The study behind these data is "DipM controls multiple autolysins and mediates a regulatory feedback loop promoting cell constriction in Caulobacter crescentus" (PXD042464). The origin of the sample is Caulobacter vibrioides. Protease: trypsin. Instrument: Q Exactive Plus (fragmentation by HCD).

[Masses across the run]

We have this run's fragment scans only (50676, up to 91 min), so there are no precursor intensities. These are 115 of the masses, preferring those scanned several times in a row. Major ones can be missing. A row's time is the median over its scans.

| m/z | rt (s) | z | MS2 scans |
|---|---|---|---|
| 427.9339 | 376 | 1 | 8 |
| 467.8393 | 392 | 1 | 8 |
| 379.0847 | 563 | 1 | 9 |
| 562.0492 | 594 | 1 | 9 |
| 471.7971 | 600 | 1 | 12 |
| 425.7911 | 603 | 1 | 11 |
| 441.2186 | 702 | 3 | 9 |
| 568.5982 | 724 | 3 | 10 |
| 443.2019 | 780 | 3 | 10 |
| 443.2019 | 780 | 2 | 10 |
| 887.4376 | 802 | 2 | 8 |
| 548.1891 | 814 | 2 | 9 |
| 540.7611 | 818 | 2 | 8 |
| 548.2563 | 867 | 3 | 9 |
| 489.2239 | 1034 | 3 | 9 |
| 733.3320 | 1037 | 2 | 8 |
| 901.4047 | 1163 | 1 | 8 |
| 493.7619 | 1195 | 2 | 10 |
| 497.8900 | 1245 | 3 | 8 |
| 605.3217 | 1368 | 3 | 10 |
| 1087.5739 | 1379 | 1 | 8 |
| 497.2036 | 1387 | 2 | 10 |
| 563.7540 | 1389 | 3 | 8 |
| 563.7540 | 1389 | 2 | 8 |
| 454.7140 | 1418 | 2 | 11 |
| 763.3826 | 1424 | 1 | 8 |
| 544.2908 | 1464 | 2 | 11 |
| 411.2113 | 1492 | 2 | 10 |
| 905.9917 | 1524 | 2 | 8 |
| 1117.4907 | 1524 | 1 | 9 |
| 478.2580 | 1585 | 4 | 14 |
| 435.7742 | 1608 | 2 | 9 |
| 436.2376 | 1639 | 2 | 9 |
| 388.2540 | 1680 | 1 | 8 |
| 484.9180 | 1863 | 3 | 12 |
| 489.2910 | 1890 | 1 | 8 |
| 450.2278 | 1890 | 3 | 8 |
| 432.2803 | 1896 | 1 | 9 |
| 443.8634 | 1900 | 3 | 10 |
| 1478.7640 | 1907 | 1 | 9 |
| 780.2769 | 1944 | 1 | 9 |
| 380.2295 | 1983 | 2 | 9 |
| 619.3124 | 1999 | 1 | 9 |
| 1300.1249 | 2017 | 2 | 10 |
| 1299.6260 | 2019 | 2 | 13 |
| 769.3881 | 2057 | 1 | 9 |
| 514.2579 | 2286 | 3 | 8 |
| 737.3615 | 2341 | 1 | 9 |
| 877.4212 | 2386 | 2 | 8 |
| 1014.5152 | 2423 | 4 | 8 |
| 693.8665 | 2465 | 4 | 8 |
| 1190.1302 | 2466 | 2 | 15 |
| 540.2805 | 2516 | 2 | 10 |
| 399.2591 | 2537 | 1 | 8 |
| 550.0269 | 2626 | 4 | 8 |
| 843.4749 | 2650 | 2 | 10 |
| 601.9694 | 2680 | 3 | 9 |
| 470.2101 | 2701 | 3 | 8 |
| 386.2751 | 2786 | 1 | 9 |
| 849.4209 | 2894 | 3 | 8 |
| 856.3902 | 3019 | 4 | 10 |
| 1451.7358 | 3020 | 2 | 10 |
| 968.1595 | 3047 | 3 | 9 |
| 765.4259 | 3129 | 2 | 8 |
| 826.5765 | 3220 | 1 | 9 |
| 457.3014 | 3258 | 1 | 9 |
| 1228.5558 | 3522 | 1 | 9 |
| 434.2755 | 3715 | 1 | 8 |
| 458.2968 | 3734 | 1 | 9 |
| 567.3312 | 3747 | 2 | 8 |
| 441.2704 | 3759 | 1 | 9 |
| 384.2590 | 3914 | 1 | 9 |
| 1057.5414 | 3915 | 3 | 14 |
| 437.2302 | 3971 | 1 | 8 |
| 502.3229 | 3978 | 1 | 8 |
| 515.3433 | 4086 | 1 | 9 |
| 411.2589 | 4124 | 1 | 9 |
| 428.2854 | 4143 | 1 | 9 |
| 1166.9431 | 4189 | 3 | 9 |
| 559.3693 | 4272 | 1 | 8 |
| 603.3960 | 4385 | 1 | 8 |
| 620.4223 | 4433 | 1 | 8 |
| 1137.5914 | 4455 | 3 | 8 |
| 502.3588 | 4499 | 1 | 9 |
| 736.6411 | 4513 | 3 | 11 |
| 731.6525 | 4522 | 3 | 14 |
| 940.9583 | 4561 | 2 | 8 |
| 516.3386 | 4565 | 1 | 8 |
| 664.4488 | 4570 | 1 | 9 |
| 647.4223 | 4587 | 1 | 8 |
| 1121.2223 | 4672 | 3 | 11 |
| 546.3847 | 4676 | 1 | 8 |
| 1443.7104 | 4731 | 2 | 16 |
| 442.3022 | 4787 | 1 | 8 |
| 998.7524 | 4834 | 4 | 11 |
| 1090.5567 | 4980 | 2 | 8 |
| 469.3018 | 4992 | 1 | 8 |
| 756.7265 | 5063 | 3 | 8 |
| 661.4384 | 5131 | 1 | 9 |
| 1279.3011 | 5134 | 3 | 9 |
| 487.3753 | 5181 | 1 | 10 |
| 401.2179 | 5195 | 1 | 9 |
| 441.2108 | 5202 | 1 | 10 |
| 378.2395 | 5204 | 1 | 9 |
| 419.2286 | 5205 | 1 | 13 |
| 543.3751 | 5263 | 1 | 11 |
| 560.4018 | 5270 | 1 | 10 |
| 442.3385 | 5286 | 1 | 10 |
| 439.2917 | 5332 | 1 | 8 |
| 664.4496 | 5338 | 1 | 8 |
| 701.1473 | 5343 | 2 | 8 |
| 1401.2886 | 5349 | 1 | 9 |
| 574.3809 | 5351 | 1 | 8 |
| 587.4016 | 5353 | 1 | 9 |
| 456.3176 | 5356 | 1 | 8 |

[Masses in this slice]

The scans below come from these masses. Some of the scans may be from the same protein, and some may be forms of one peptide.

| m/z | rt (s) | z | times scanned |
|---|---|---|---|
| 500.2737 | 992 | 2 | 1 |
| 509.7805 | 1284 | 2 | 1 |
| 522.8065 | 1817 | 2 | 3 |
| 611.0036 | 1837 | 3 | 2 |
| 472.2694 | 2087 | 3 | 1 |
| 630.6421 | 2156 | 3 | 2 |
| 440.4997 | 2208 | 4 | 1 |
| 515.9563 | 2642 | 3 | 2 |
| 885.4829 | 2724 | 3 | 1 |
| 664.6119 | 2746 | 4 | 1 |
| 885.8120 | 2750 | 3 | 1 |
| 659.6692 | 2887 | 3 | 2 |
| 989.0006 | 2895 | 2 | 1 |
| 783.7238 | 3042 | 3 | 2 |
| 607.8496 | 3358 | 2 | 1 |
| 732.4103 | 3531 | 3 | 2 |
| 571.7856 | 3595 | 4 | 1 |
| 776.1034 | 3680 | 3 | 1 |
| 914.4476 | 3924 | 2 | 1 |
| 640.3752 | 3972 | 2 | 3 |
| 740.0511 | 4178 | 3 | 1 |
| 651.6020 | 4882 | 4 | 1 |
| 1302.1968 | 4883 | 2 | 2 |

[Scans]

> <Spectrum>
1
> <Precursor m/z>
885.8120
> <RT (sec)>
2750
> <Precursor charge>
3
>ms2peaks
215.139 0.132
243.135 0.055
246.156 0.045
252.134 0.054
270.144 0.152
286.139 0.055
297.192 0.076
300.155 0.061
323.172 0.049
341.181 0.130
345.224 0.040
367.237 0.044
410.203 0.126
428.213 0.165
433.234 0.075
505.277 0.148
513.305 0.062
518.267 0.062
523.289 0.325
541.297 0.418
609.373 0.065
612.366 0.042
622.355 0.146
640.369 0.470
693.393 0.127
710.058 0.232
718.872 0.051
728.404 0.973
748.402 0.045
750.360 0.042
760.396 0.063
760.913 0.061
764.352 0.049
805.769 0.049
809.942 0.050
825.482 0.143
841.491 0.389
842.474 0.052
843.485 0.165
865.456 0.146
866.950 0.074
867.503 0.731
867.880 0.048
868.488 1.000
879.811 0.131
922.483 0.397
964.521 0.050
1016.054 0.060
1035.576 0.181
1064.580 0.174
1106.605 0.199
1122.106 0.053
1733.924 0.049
Interpretation: ELGLDPAKVNVN(deam)GGAIAIGHPIGASGAR
Confidence: high
Source protein: Acetyl-CoA acetyltransferase (CCNA_00544, A0A0H3C5Q0)
Ions assigned:
a2	215.139
b2	243.135
y2	246.156
int(GLD)	286.139
int(PAK)	297.192
b3	300.155
int(VNVN(deam))	428.213
y9++	433.234
y6	518.267
int(PAKVNV)	609.373
b15++	718.872
y8	728.404
y17++	760.396
y18++	809.942
y9	865.456
y19++	866.950
p-H2O+++	879.811
y10	922.483
b20++	964.521
y22++	1016.054
y11	1035.576
y23++	1064.580
y12	1106.605
y24++	1122.106
b18	1733.924

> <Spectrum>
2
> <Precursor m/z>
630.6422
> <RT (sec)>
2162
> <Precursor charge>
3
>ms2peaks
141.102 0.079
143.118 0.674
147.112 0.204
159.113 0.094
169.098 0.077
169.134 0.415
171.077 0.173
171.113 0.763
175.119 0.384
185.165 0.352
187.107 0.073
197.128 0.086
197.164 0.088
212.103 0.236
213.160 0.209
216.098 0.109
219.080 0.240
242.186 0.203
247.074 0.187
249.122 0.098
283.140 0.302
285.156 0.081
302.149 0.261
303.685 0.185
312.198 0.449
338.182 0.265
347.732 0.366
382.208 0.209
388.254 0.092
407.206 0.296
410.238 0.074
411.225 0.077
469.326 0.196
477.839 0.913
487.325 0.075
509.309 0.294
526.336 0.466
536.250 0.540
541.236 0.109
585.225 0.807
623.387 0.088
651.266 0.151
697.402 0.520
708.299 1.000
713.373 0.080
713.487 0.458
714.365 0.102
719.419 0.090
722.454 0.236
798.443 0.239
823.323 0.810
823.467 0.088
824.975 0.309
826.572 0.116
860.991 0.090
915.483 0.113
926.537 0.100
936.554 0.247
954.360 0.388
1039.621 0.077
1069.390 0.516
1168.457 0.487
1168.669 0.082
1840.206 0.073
Interpretation: IKVANPVVDMDGDEMTR
Confidence: very high
Source protein: Isocitrate dehydrogenase [NADP] (CCNA_02607, A0A0H3C9I5)
Ions assigned:
y1	175.119
b2	242.186
int(ANP)	283.140
int(VAN)	285.156
b6-NH3++	303.685
b6++	312.198
int(VANP)	382.208
y3	407.206
int(NPVV)	410.238
int(PVVD)	411.225
b5-NH3	509.309
b5	526.336
y4	536.250
b6	623.387
y6	708.299
b7	722.454
y7	823.323
b9	936.554
y8	954.360
y9	1069.390
y10	1168.457

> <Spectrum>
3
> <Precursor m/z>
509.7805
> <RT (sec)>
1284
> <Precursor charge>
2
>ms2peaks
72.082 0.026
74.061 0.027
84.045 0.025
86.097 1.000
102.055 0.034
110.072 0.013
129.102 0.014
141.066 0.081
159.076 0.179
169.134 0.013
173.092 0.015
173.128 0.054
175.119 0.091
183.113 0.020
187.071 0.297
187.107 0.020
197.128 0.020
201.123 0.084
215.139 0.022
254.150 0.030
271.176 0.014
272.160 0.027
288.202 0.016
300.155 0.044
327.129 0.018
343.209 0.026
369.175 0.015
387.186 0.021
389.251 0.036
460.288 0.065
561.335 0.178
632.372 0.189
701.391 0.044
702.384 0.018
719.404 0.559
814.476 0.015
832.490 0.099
Interpretation: GEISATATLR
Confidence: very high
Source protein: non-reducing end alpha-L-arabinofuranosidase (abfA, A0A0H3C6Q9)
Ions assigned:
imm. T	74.061
imm. E-H2O	84.045
imm. L/I	86.097
imm. E	102.055
a2	159.076
int(AT)	173.092
int(IS-CO)	173.128
y1	175.119
int(IS-H2O)	183.113
b2	187.071
int(TL-H2O)	197.128
int(IS)	201.123
int(TL)	215.139
y2-NH3	271.176
a3	272.160
y2	288.202
b3	300.155
b4-H2O	369.175
b4	387.186
y3	389.251
y4	460.288
y5	561.335
y6	632.372
y7-H2O	701.391
y7-NH3	702.384
y7	719.404
y8-H2O	814.476
y8	832.490

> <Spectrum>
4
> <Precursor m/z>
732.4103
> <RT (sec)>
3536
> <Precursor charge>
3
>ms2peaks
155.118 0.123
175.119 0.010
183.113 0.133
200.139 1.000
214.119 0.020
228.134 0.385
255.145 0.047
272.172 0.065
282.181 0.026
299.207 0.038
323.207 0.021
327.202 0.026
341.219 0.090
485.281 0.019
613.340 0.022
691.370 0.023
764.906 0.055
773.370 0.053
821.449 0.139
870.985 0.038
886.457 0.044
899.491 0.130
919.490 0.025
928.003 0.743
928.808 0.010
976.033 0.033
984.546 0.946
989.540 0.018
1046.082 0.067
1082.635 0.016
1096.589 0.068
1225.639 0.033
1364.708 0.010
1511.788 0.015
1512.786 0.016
Interpretation: NILGGVIFREPIIC(cam)QNVPR
Confidence: very high
Source protein: Isocitrate dehydrogenase [NADP] (CCNA_02607, A0A0H3C9I5)
Ions assigned:
y1	175.119
a2	200.139
int(NV)	214.119
b2	228.134
y2-NH3	255.145
y2	272.172
b3-H2O	323.207
int(LGGV)	327.202
b3	341.219
y4	485.281
y5	613.340
y11++	691.370
y12++	764.906
y6	773.370
y13++	821.449
y14++	870.985
y7	886.457
y15++	899.491
y16-NH3++	919.490
y16++	928.003
y17-NH3++	976.033
y17++	984.546
y9	1096.589
y10	1225.639
y11-NH3	1364.708
y12-NH3	1511.788
y12-NH3 isotope	1512.786

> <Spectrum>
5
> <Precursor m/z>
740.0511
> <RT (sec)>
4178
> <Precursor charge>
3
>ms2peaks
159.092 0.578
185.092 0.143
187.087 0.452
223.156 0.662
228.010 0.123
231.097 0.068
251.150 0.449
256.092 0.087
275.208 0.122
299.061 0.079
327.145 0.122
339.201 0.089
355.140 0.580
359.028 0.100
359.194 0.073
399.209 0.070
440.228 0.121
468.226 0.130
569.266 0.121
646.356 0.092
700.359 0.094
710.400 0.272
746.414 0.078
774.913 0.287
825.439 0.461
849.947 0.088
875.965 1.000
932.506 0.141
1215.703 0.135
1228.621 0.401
Interpretation: (pyro)-QGWLTTEGFLDKIDENLKK
Confidence: high
Source protein: Isocitrate dehydrogenase [NADP] (CCNA_02607, A0A0H3C9I5)
Ions assigned:
imm. W	159.092
int(TE)	231.097
y2	275.208
a3	327.145
b3	355.140
a4	440.228
b4	468.226
b5	569.266
y12++	710.400
y6	746.414
y13++	774.913
y14++	825.439
y15++	875.965
y16++	932.506
y10	1215.703

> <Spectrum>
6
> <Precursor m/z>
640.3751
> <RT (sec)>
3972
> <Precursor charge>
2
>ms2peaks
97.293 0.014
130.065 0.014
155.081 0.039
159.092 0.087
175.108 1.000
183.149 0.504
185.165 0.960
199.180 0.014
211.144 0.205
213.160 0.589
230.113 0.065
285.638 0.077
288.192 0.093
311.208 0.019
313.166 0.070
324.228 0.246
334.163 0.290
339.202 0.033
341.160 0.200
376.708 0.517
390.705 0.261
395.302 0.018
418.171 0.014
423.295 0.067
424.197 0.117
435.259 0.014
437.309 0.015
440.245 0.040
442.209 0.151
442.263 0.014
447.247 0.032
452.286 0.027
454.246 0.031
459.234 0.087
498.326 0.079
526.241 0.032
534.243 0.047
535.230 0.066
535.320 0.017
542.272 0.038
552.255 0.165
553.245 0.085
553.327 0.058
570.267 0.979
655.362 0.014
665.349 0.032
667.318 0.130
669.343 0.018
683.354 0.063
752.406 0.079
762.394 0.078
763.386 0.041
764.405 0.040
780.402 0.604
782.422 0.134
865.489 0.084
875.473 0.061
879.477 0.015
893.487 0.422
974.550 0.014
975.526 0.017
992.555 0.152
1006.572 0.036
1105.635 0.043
Interpretation: LVPGWTQPIIVG
Confidence: moderate
Source protein: Isocitrate dehydrogenase [NADP] (CCNA_02607, A0A0H3C9I5), if the peptide is right
Ions assigned:
imm. W	159.092
y2	175.108
a2	185.165
b2	213.160
y3	288.192
int(PII)	324.228
int(QPI)	339.202
int(PGW)	341.160
int(PIIV)	423.295
int(PGWT)	442.209
int(QPII)	452.286
y5	498.326
int(PGWTQ)	570.267
int(PGWTQP)	667.318
b7-H2O	764.405
b7	782.422
b8	879.477
b9-H2O	974.550
b9-NH3	975.526
b9	992.555
b10	1105.635

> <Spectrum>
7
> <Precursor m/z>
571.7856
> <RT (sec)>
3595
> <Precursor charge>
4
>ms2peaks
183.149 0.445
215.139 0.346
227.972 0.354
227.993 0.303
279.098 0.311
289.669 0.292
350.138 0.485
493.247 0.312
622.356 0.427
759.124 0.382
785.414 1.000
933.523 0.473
Interpretation: FKDIFQEIYDAEYAEKFK
Confidence: low
Source protein: Isocitrate dehydrogenase [NADP] (CCNA_02607, A0A0H3C9I5), if the peptide is right
Ions assigned:
y8++	493.247
y5	622.356
y6	785.414

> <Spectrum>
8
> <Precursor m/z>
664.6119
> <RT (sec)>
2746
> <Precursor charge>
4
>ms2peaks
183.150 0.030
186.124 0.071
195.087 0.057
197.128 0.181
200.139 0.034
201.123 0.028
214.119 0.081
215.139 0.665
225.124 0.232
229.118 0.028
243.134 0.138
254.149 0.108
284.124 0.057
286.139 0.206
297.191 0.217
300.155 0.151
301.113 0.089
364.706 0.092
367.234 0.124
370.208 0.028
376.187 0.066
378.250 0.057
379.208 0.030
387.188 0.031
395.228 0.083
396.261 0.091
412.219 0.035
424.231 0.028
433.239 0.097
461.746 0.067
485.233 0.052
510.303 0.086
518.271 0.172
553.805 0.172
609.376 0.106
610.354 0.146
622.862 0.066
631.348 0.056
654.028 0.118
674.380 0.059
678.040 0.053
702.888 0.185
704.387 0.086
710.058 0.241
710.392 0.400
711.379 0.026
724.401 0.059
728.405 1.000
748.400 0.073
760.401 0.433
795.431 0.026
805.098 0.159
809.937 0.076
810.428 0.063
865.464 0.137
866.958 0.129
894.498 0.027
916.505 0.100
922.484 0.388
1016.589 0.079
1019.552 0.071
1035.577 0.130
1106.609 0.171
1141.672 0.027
The same neutral mass as scan 1, at another charge and at about the same time. Recurring here: that scan's y9, y9++, y10, y11, y12, y17++, y18++ and y19++.
Interpretation: ELGLDPAKVNVN(deam)GGAIAIGHPIGASGAR
Confidence: very high
Source protein: Acetyl-CoA acetyltransferase (CCNA_00544, A0A0H3C5Q0)
Ions assigned:
int(VN-CO)	186.124
int(GH)	195.087
int(AK)	200.139
int(LD-CO)	201.123
int(VN)	214.119
a2	215.139
b2-H2O	225.124
int(LD)	229.118
b2	243.134
int(DPA)	284.124
int(GLD)	286.139
int(PAK)	297.191
b3	300.155
int(N(deam)GGA)	301.113
y8++	364.706
int(AIGH)	379.208
b4-H2O	395.228
int(PAKV)	396.261
int(DPAK)	412.219
y9-H2O++	424.231
y9++	433.239
y10++	461.746
int(PAKVN)	510.303
y6	518.271
y12++	553.805
int(PAKVNV)	609.376
y13++	610.354
y7	631.348
y21+++	654.028
y15++	674.380
y16++	702.888
y23+++	710.058
y8-H2O	710.392
y8-NH3	711.379
y8	728.405
y24+++	748.400
y17++	760.401
y26+++	805.098
y18++	809.937
y9	865.464
y19++	866.958
y10	922.484
b10-H2O	1019.552
y11	1035.577
y12	1106.609

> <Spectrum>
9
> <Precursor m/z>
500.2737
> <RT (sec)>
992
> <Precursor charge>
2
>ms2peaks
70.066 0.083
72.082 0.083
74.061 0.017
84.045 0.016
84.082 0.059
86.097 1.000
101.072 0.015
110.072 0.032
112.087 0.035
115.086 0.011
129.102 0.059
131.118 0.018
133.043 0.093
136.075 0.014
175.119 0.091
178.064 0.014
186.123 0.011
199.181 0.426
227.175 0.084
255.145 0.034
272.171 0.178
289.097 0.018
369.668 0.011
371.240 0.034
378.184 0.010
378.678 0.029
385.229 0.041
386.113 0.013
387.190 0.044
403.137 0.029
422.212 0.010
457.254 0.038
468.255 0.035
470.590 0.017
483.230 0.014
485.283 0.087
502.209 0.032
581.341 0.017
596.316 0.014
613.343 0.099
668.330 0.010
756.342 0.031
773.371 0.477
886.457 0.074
Relative to scan 4, the neutral mass is about 1195.68 Da lighter. Shared peaks include scan 4's y1, y2, y4, y5, y6 and y7.
Interpretation: IIC(cam)QNVPR
Confidence: very high
Source protein: Isocitrate dehydrogenase [NADP] (CCNA_02607, A0A0H3C9I5)
Ions assigned:
imm. P	70.066
imm. V	72.082
imm. Q-NH3	84.045
imm. L/I	86.097
imm. Q	101.072
imm. R-NH3	112.087
imm. C(cam)	133.043
y1	175.119
a2	199.181
b2	227.175
y2-NH3	255.145
y2	272.171
int(C(cam)Q)	289.097
y3	371.240
y6-NH3++	378.678
y6++	387.190
int(C(cam)QN)	403.137
y4-NH3	468.255
y4	485.283
int(C(cam)QNV)	502.209
y5-NH3	596.316
y5	613.343
y6-NH3	756.342
y6	773.371
y7	886.457

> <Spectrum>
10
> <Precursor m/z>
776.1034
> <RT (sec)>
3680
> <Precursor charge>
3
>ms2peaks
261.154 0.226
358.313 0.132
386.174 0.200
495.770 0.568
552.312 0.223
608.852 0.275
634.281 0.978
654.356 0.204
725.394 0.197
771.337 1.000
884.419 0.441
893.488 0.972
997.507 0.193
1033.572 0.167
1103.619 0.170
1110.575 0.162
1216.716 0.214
Interpretation: RPAITDAPAPLLILLHGSGGDGGK
Confidence: high
Source protein: Poly(3-hydroxyalkanoate) depolymerase (CCNA_00890, A0A0H3C6K1)
Ions assigned:
y3	261.154
y9++	386.174
b10++	495.770
b11++	552.312
b12++	608.852
y8	634.281
b6	654.356
b7	725.394
y9	771.337
y10	884.419
b9	893.488
y11	997.507
b21++	1033.572
b11	1103.619
y12	1110.575
b12	1216.716

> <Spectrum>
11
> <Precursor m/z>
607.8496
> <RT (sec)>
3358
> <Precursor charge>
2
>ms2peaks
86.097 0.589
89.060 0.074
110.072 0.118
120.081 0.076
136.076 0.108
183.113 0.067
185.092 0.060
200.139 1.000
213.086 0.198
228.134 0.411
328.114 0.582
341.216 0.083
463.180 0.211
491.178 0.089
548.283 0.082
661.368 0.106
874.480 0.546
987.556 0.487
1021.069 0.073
Interpretation: NILGGVIFREP
Confidence: moderate
Source protein: Isocitrate dehydrogenase [NADP] (CCNA_02607, A0A0H3C9I5), if the peptide is right
Ions assigned:
imm. L/I	86.097
imm. F	120.081
a2	200.139
b2	228.134
b3	341.216
y4	548.283
y5	661.368
y8	874.480
y9	987.556

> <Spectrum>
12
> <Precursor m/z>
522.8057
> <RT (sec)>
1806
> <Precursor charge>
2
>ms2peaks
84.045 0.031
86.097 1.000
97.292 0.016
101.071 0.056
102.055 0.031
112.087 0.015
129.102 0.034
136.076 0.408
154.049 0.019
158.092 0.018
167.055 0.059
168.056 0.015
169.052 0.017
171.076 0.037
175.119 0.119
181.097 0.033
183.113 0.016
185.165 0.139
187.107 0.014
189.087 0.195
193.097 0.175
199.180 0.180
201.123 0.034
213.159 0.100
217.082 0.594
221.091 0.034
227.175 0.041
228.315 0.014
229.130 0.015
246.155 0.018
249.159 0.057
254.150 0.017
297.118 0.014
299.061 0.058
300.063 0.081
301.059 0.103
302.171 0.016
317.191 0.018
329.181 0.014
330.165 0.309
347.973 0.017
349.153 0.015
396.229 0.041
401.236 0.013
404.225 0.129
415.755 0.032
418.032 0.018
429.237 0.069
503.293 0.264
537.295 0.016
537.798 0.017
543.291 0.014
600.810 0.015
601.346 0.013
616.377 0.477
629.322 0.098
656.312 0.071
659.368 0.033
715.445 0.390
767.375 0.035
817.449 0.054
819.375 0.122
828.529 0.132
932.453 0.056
Interpretation: SEIVIVSAAR
Confidence: very high
Source protein: Acetyl-CoA acetyltransferase (CCNA_00544, A0A0H3C5Q0)
Ions assigned:
imm. E-H2O	84.045
imm. L/I	86.097
imm. E	102.055
imm. R-NH3	112.087
y1-NH3	158.092
y1	175.119
int(IV-CO)	185.165
int(VS)	187.107
a2	189.087
int(IV)	213.159
b2	217.082
y2-NH3	229.130
y2	246.155
a3	302.171
y3	317.191
int(VSAA)	329.181
b3	330.165
a4	401.236
y4	404.225
b4	429.237
y5	503.293
y6	616.377
y7	715.445
y8	828.529

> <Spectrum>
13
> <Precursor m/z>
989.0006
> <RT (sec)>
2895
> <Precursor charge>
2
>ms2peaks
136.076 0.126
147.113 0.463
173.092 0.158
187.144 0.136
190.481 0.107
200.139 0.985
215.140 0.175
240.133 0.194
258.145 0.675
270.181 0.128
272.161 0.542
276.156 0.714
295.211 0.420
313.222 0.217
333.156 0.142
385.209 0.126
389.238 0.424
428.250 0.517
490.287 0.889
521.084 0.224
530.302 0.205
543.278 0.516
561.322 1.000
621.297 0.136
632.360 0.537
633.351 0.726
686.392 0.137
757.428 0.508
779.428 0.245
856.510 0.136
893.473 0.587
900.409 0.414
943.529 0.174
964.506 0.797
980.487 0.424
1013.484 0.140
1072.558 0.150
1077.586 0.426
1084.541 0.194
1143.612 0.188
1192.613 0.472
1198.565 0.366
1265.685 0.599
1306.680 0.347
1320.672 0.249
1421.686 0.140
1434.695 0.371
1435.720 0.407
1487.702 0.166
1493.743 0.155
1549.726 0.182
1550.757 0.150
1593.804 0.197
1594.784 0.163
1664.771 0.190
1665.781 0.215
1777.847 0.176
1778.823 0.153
Interpretation: AKLDDNQDLANFAATLEK
Confidence: very high
Source protein: Isocitrate dehydrogenase [NADP] (CCNA_02607, A0A0H3C9I5)
Ions assigned:
y1	147.113
int(TL-CO)	187.144
b2	200.139
int(TL)	215.140
y2-H2O	258.145
y2	276.156
b3-H2O	295.211
b3	313.222
int(ANF)	333.156
y3	389.238
b4	428.250
y4	490.287
y10-H2O++	530.302
b5	543.278
y5	561.322
y6	632.360
y7	779.428
y8	893.473
b8	900.409
y9	964.506
p-NH3++	980.487
b9	1013.484
y10	1077.586
b10	1084.541
y11	1192.613
b11	1198.565
y12	1320.672
y13	1434.695
b14	1487.702
y14	1549.726
y15	1664.771
y15 isotope	1665.781
y16	1777.847
Probably mixed in: TAVLTADYAESVAGVQINR, charge 2, m/z 989.52; its peaks: b2 173.092, b3 272.161, y6 686.392, y7 757.428, y9 943.529, y11 1143.612

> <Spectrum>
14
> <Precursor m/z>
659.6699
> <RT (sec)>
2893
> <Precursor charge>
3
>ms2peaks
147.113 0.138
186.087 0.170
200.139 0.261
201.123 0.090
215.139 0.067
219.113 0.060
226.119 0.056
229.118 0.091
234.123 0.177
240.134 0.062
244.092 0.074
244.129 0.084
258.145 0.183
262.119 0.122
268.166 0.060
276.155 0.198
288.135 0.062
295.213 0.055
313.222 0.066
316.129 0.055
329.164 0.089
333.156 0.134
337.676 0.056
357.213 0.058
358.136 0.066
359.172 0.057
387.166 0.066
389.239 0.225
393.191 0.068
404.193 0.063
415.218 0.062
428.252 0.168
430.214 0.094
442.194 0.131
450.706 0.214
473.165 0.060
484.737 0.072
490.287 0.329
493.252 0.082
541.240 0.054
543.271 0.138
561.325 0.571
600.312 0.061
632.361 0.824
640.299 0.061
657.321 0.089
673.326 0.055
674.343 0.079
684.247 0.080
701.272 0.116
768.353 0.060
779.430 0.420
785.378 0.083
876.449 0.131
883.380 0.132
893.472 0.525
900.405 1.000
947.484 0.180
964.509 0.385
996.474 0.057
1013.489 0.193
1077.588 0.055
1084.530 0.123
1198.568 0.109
The same neutral mass as scan 13, in a different charge state and at about the same time. The peaks in common include that scan's y3, y4, y5, y6, y7, y8, y9 and y10.
Interpretation: AKLDDNQDLANFAATLEK
Confidence: very high
Source protein: Isocitrate dehydrogenase [NADP] (CCNA_02607, A0A0H3C9I5)
Ions assigned:
y1	147.113
int(AN)	186.087
b2	200.139
int(LD-CO)	201.123
int(TL)	215.139
int(FA)	219.113
int(AAT-H2O)	226.119
int(LD)	229.118
int(NF-CO)	234.123
int(QD)	244.092
int(AAT)	244.129
y2-H2O	258.145
int(NF)	262.119
y2	276.155
b3-H2O	295.213
b3	313.222
b6++	329.164
int(ANF)	333.156
int(KLD)	357.213
int(DNQ)	358.136
y3	389.239
b7++	393.191
int(ANFA)	404.193
int(ATLE)	415.218
b4	428.252
b8-NH3++	442.194
b8++	450.706
int(DDNQ)	473.165
y4	490.287
b5	543.271
y5	561.325
y6	632.361
b6-NH3	640.299
b6	657.321
b12++	673.326
b7-NH3	768.353
y7	779.430
b7	785.378
y8-NH3	876.449
b8-NH3	883.380
y8	893.472
b8	900.405
y9-NH3	947.484
y9	964.509
b9	1013.489
y10	1077.588
b10	1084.530
b11	1198.568

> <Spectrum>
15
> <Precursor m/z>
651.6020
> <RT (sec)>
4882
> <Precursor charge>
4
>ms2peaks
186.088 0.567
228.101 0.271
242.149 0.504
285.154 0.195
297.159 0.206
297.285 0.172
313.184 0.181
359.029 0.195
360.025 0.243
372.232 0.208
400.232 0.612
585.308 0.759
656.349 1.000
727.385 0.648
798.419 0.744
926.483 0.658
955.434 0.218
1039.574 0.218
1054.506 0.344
Interpretation: AGIAPSDVDEVILGQVLQAAAGQGPAR
Confidence: high
Source protein: Acetyl-CoA acetyltransferase (CCNA_00544, A0A0H3C5Q0)
Ions assigned:
int(GQ)	186.088
b3	242.149
int(GQV)	285.154
b4	313.184
y4	400.232
y6	585.308
y7	656.349
y8	727.385
y9	798.419
y10	926.483
b10	955.434
y11	1039.574
b11	1054.506

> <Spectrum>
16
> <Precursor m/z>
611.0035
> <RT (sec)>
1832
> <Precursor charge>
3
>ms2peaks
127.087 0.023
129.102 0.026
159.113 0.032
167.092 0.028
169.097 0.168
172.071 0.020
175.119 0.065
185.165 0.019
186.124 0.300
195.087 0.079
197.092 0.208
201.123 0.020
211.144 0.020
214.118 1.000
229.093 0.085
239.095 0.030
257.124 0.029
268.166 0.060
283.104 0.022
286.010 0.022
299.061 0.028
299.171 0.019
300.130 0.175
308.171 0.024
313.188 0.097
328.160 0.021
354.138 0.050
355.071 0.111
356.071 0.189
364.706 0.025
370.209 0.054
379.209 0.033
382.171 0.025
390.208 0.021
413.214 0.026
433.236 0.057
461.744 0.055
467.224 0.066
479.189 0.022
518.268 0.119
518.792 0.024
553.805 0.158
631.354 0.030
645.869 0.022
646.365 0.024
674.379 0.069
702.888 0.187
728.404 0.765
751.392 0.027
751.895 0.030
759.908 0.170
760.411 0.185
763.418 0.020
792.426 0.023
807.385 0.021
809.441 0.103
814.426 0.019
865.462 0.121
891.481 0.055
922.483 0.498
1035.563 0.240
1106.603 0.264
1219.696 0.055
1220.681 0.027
Compared with scan 1, this peptide measures about 824.43 Da lighter. The peaks in common include scan 1's y6, y8, y9, y9++, y10, y11 and y12.
Interpretation: VNVNGGAIAIGHPIGASGAR
Confidence: very high
Source protein: Acetyl-CoA acetyltransferase (CCNA_00544, A0A0H3C5Q0)
Ions assigned:
int(GH-CO)	167.092
int(NG)	172.071
y1	175.119
a2	186.124
int(GH)	195.087
b2-NH3	197.092
int(PI)	211.144
b2	214.118
int(NGG)	229.093
int(PIG)	268.166
int(GGAI)	299.171
int(NGGA)	300.130
int(IGH)	308.171
b3	313.188
int(NVN)	328.160
y8++	364.706
int(AIGH)	379.209
y4	390.208
y9++	433.236
y10++	461.744
b5-NH3	467.224
y6	518.268
y12++	553.805
y7	631.354
y14++	645.869
y14++ isotope	646.365
y15++	674.379
y16++	702.888
y8	728.404
y17-NH3++	751.392
y17-NH3++ isotope	751.895
y17++	759.908
y17++ isotope	760.411
y18++	809.441
y9	865.462
y10	922.483
y11	1035.563
y12	1106.603
y13	1219.696

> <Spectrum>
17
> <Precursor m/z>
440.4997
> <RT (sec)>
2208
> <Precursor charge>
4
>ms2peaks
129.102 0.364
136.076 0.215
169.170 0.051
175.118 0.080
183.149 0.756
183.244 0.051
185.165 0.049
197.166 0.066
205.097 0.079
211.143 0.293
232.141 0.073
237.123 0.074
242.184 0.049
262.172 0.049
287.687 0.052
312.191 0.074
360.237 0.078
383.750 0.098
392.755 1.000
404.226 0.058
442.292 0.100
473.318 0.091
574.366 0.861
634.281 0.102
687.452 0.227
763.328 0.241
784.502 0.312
Interpretation: AGKFDDEIVPITIKGR
Confidence: very high
Source protein: Acetyl-CoA acetyltransferase (CCNA_00544, A0A0H3C5Q0)
Ions assigned:
y1	175.118
int(PI-CO)	183.149
int(PI)	211.143
y2	232.141
int(IK)	242.184
y7+++	262.172
y5++	287.687
int(PIT)	312.191
y3	360.237
y7-H2O++	383.750
y7++	392.755
b4	404.226
y8++	442.292
y4	473.318
y5	574.366
b6	634.281
y6	687.452
b7	763.328
y7	784.502

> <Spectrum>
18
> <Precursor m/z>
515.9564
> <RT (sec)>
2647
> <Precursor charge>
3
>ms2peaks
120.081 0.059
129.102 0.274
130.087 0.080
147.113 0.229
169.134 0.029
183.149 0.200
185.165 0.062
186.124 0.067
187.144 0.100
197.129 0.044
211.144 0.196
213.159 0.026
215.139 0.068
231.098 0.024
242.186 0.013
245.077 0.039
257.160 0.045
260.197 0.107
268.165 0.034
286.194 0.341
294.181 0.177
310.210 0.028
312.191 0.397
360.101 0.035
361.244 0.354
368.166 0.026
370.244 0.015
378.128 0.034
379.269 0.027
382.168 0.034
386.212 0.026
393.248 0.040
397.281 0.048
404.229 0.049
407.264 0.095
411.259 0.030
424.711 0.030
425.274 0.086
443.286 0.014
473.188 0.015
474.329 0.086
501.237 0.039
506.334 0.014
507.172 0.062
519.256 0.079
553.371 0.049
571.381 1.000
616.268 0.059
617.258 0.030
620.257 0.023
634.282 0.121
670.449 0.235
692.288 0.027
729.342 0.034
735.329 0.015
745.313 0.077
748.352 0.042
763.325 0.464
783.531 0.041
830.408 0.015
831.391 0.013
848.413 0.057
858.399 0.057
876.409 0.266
Compared with scan 17, the neutral mass is about 213.12 Da lighter. The peaks in common include that scan's b4, b6 and b7. Shifted by that mass: scan 17's y3 to 147.113 (y1 here), y4 to 260.197 (y2 here), y5 to 361.244 (y3 here), y6 to 474.329 (y4 here), y7 to 571.381 (y5 here).
Interpretation: AGKFDDEIVPITIK
Confidence: very high
Source protein: Acetyl-CoA acetyltransferase (CCNA_00544, A0A0H3C5Q0)
Ions assigned:
b3-H2O++	120.081
y1-H2O	129.102
y1-NH3	130.087
y1	147.113
int(VP-CO)	169.134
int(PI-CO)	183.149
int(IV-CO)	185.165
int(GK)	186.124
int(IT-CO)	187.144
int(VP)	197.129
int(PI)	211.144
int(IV)	213.159
int(IT)	215.139
y2-H2O	242.186
int(DE)	245.077
b3	257.160
y2	260.197
y5++	286.194
int(PIT-H2O)	294.181
int(IVP)	310.210
int(PIT)	312.191
int(DDE)	360.101
y3	361.244
int(FDD)	378.128
b7++	382.168
b4	404.229
int(VPIT)	411.259
int(PITI)	425.274
int(DDEI)	473.188
y4	474.329
int(FDDE)	507.172
b5	519.256
y5-H2O	553.371
y5	571.381
b6-H2O	616.268
b6-NH3	617.258
b6	634.282
y6	670.449
a7	735.329
b7-H2O	745.313
b7	763.325
y7	783.531
a8	848.413
b8-H2O	858.399
b8	876.409

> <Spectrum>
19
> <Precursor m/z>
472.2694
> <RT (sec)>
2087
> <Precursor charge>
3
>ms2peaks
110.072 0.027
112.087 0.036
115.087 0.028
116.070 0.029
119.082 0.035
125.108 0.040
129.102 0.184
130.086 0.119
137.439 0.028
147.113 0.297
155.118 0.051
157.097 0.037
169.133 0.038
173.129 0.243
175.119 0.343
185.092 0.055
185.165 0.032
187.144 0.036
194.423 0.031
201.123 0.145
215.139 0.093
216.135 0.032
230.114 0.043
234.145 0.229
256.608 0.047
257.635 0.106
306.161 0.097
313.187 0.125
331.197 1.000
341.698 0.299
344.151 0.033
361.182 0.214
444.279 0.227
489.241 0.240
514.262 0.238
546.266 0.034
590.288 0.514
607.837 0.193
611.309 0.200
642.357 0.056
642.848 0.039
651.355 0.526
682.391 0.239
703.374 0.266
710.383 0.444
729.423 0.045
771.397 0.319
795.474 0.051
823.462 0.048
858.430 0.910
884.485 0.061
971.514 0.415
Interpretation: LSGDRLTLDIPSK
Confidence: high
Source protein: non-reducing end alpha-L-arabinofuranosidase (abfA, A0A0H3C6Q9)
Ions assigned:
imm. R-NH3	112.087
y1-H2O	129.102
y1-NH3	130.086
y1	147.113
y3-H2O++	157.097
a2	173.129
b2	201.123
y2-H2O	216.135
y2	234.145
y3-H2O	313.187
y3	331.197
y4	444.279
y11++	607.837
b6	642.357
y12-NH3++	642.848
y12++	651.355
b9	971.514
Probably mixed in: LERDPVITQADR, charge 3, m/z 471.59; its peaks: y1 175.119, y3 361.182, y4 489.241, b4 514.262, y5 590.288, y6 703.374, b6 710.383, b7 823.462

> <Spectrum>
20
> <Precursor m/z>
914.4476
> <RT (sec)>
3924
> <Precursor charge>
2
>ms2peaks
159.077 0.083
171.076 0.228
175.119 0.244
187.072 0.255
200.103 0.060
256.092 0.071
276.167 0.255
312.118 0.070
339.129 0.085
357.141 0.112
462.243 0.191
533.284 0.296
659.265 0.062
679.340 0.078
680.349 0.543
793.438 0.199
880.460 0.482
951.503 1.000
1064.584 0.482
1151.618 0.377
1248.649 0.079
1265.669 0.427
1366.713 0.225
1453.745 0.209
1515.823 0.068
Interpretation: GESTSTNSIASIFAWTR
Confidence: very high
Source protein: Isocitrate dehydrogenase [NADP] (CCNA_02607, A0A0H3C9I5)
Ions assigned:
a2	159.077
y1	175.119
b2	187.072
b3-H2O	256.092
y2	276.167
b4-H2O	357.141
y3	462.243
y4	533.284
b7-H2O	659.265
y5	680.349
y6	793.438
y7	880.460
y8	951.503
y9	1064.584
y10	1151.618
y11-NH3	1248.649
y11	1265.669
y12	1366.713
y13	1453.745

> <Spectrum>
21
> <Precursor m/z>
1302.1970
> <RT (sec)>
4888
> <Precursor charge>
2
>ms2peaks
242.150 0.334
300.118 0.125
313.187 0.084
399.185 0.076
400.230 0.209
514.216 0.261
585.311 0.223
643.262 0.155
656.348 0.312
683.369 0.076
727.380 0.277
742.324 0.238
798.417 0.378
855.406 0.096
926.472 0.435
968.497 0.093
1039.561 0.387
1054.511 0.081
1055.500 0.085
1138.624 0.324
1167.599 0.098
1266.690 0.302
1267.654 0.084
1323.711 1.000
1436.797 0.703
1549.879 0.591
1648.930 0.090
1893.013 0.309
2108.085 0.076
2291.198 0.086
Same neutral mass as scan 15, in a different charge state and at about the same time. The peaks in common include that scan's b11, y4, y6, y7, y8, y9, y10 and y11.
Interpretation: AGIAPSDVDEVILGQVLQAAAGQGPAR
Confidence: very high
Source protein: Acetyl-CoA acetyltransferase (CCNA_00544, A0A0H3C5Q0)
Ions assigned:
b3	242.150
int(PSD)	300.118
b4	313.187
int(PSDV)	399.185
y4	400.230
int(PSDVD)	514.216
y6	585.311
y7	656.348
y8	727.380
y9	798.417
y10	926.472
y11	1039.561
b11	1054.511
y12	1138.624
b12	1167.599
y13	1266.690
y14	1323.711
y15	1436.797
y16	1549.879
y17	1648.930
y19	1893.013
y23	2291.198

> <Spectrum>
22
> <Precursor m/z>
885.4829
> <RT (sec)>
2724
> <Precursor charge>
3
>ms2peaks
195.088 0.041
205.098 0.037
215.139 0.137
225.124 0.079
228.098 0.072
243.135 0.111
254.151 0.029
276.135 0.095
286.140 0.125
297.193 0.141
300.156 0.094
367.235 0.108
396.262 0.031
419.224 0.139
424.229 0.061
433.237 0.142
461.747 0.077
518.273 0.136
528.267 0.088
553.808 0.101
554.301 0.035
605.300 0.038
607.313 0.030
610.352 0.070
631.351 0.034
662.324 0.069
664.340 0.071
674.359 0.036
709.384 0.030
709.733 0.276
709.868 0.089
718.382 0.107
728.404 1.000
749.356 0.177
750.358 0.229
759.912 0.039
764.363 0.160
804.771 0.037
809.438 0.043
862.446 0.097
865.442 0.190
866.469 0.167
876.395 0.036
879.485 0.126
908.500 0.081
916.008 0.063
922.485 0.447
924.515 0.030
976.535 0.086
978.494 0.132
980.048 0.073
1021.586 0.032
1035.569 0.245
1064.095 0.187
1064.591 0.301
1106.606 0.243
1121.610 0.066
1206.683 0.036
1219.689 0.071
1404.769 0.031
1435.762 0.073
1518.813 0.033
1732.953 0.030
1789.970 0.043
Against scan 1, the neutral mass is about 0.99 Da lighter. Shared peaks include scan 1's b2, b3, y6, y8, y9++, y10, y11 and y12. Shifted by that mass, divided by the ion's charge: scan 1's b15++ to 718.382, b18 to 1732.953, y17++ to 759.912, y18++ to 809.438, y19++ to 866.469.
Interpretation: ELGLDPAKVNVNGGAIAIGHPIGASGAR
Confidence: very high
Source protein: Acetyl-CoA acetyltransferase (CCNA_00544, A0A0H3C5Q0)
Ions assigned:
int(GH)	195.088
a2	215.139
b2-H2O	225.124
b2	243.135
int(GLD)	286.140
int(PAK)	297.193
b3	300.156
int(PAKV)	396.262
y9-H2O++	424.229
y9++	433.237
y10++	461.747
y6	518.273
b5	528.267
y12++	553.808
b6-H2O	607.313
y13++	610.352
y7	631.351
b15-H2O++	709.384
b15-NH3++	709.868
b15++	718.382
y8	728.404
y17++	759.912
y26+++	804.771
y18++	809.438
y19++	866.469
p-H2O+++	879.485
y20++	916.008
y10	922.485
y21++	980.048
y11	1035.569
y23++	1064.095
y23++ isotope	1064.591
y12	1106.606
y24++	1121.610
y13	1219.689
y16	1404.769
b15	1435.762
y17	1518.813
b18	1732.953
b19	1789.970

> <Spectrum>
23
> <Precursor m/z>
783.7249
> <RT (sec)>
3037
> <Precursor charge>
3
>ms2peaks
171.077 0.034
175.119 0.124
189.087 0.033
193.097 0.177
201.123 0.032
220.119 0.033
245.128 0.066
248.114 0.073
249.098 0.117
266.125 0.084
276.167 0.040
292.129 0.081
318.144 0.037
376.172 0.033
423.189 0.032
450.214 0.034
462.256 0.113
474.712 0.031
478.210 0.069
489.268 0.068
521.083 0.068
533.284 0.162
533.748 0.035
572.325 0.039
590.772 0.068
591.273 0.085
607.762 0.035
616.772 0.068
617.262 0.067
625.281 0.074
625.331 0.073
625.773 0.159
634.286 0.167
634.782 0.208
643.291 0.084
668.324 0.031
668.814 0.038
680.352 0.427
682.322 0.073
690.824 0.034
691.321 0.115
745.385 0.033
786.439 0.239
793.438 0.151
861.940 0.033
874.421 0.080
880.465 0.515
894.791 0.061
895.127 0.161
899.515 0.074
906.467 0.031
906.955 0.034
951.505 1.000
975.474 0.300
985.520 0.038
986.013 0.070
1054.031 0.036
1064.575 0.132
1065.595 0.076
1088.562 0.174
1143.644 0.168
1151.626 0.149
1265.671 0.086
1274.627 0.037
Relative to scan 20, this peptide measures about 521.27 Da heavier. Recurring here: scan 20's y2, y4, y5, y6, y7, y8, y10 and y11.
Interpretation: QHQKGESTSTNSIASIFAWTR
Confidence: very high
Source protein: Isocitrate dehydrogenase [NADP] (CCNA_02607, A0A0H3C9I5)
Ions assigned:
int(ST-H2O)	171.077
y1	175.119
int(ST)	189.087
int(SI)	201.123
b2-H2O	248.114
b2-NH3	249.098
b2	266.125
y2	276.167
b3-H2O	376.172
y4	533.284
b10-H2O++	533.748
b11-H2O++	590.772
b11-H2O++ isotope	591.273
b12-H2O++	634.286
b12-NH3++	634.782
b12++	643.291
y5	680.352
b13-H2O++	690.824
b6-NH3	691.321
y6	793.438
y7	880.465
y8	951.505
y10	1151.626
y11	1265.671

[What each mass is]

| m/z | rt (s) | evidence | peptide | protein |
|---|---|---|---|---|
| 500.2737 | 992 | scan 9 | IIC(cam)QNVPR | Isocitrate dehydrogenase [NADP] (A0A0H3C9I5) |
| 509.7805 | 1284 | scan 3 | GEISATATLR | abfA |
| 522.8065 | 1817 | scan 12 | SEIVIVSAAR | Acetyl-CoA acetyltransferase (A0A0H3C5Q0) |
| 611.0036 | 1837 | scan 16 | VNVNGGAIAIGHPIGASGAR | Acetyl-CoA acetyltransferase (A0A0H3C5Q0) |
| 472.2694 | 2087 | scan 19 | LSGDRLTLDIPSK | abfA |
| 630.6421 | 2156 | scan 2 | IKVANPVVDMDGDEMTR | Isocitrate dehydrogenase [NADP] (A0A0H3C9I5) |
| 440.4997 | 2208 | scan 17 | AGKFDDEIVPITIKGR | Acetyl-CoA acetyltransferase (A0A0H3C5Q0) |
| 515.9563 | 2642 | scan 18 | AGKFDDEIVPITIK | Acetyl-CoA acetyltransferase (A0A0H3C5Q0) |
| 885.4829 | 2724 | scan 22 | ELGLDPAKVNVNGGAIAIGHPIGASGAR | Acetyl-CoA acetyltransferase (A0A0H3C5Q0) |
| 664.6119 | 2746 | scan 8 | ELGLDPAKVNVN(deam)GGAIAIGHPIGASGAR | Acetyl-CoA acetyltransferase (A0A0H3C5Q0) |
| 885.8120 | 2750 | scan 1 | ELGLDPAKVNVN(deam)GGAIAIGHPIGASGAR | Acetyl-CoA acetyltransferase (A0A0H3C5Q0) |
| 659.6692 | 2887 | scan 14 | AKLDDNQDLANFAATLEK | Isocitrate dehydrogenase [NADP] (A0A0H3C9I5) |
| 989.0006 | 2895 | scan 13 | AKLDDNQDLANFAATLEK | Isocitrate dehydrogenase [NADP] (A0A0H3C9I5) |
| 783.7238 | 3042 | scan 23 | QHQKGESTSTNSIASIFAWTR | Isocitrate dehydrogenase [NADP] (A0A0H3C9I5) |
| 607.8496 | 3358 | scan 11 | NILGGVIFREP (uncertain) | Isocitrate dehydrogenase [NADP] (A0A0H3C9I5), if the peptide is right |
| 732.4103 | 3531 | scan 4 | NILGGVIFREPIIC(cam)QNVPR | Isocitrate dehydrogenase [NADP] (A0A0H3C9I5) |
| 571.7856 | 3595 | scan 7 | FKDIFQEIYDAEYAEKFK (uncertain) | Isocitrate dehydrogenase [NADP] (A0A0H3C9I5), if the peptide is right |
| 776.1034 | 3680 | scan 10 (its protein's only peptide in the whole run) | RPAITDAPAPLLILLHGSGGDGGK | Poly(3-hydroxyalkanoate) depolymerase (A0A0H3C6K1) (rests on one peptide) |
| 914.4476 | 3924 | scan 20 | GESTSTNSIASIFAWTR | Isocitrate dehydrogenase [NADP] (A0A0H3C9I5) |
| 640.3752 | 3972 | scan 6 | LVPGWTQPIIVG (uncertain) | Isocitrate dehydrogenase [NADP] (A0A0H3C9I5), if the peptide is right |
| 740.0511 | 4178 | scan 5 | (pyro)-QGWLTTEGFLDKIDENLKK | Isocitrate dehydrogenase [NADP] (A0A0H3C9I5) |
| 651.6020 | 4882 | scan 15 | AGIAPSDVDEVILGQVLQAAAGQGPAR | Acetyl-CoA acetyltransferase (A0A0H3C5Q0) |
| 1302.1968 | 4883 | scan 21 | AGIAPSDVDEVILGQVLQAAAGQGPAR | Acetyl-CoA acetyltransferase (A0A0H3C5Q0) |

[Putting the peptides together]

- Scans 1, 8, 12, 15, 16, 17, 18, 21 and 22: 6 peptides of Acetyl-CoA acetyltransferase (CCNA_00544, A0A0H3C5Q0). These scans cover residues 2-11, 41-67, 191-206 and 328-355 of its 391 residues.
- Scans 2, 4, 5, 9, 13, 14, 20 and 23: 7 peptides of Isocitrate dehydrogenase [NADP] (CCNA_02607, A0A0H3C9I5). These scans cover residues 4-20, 101-119, 316-336, 342-359 and 382-400 of its 403 residues. Scans 6, 7 and 11 may belong here too.
- Scans 3 and 19: 2 peptides of non-reducing end alpha-L-arabinofuranosidase (abfA, A0A0H3C6Q9). These scans cover residues 22-31 and 496-508 of its 516 residues.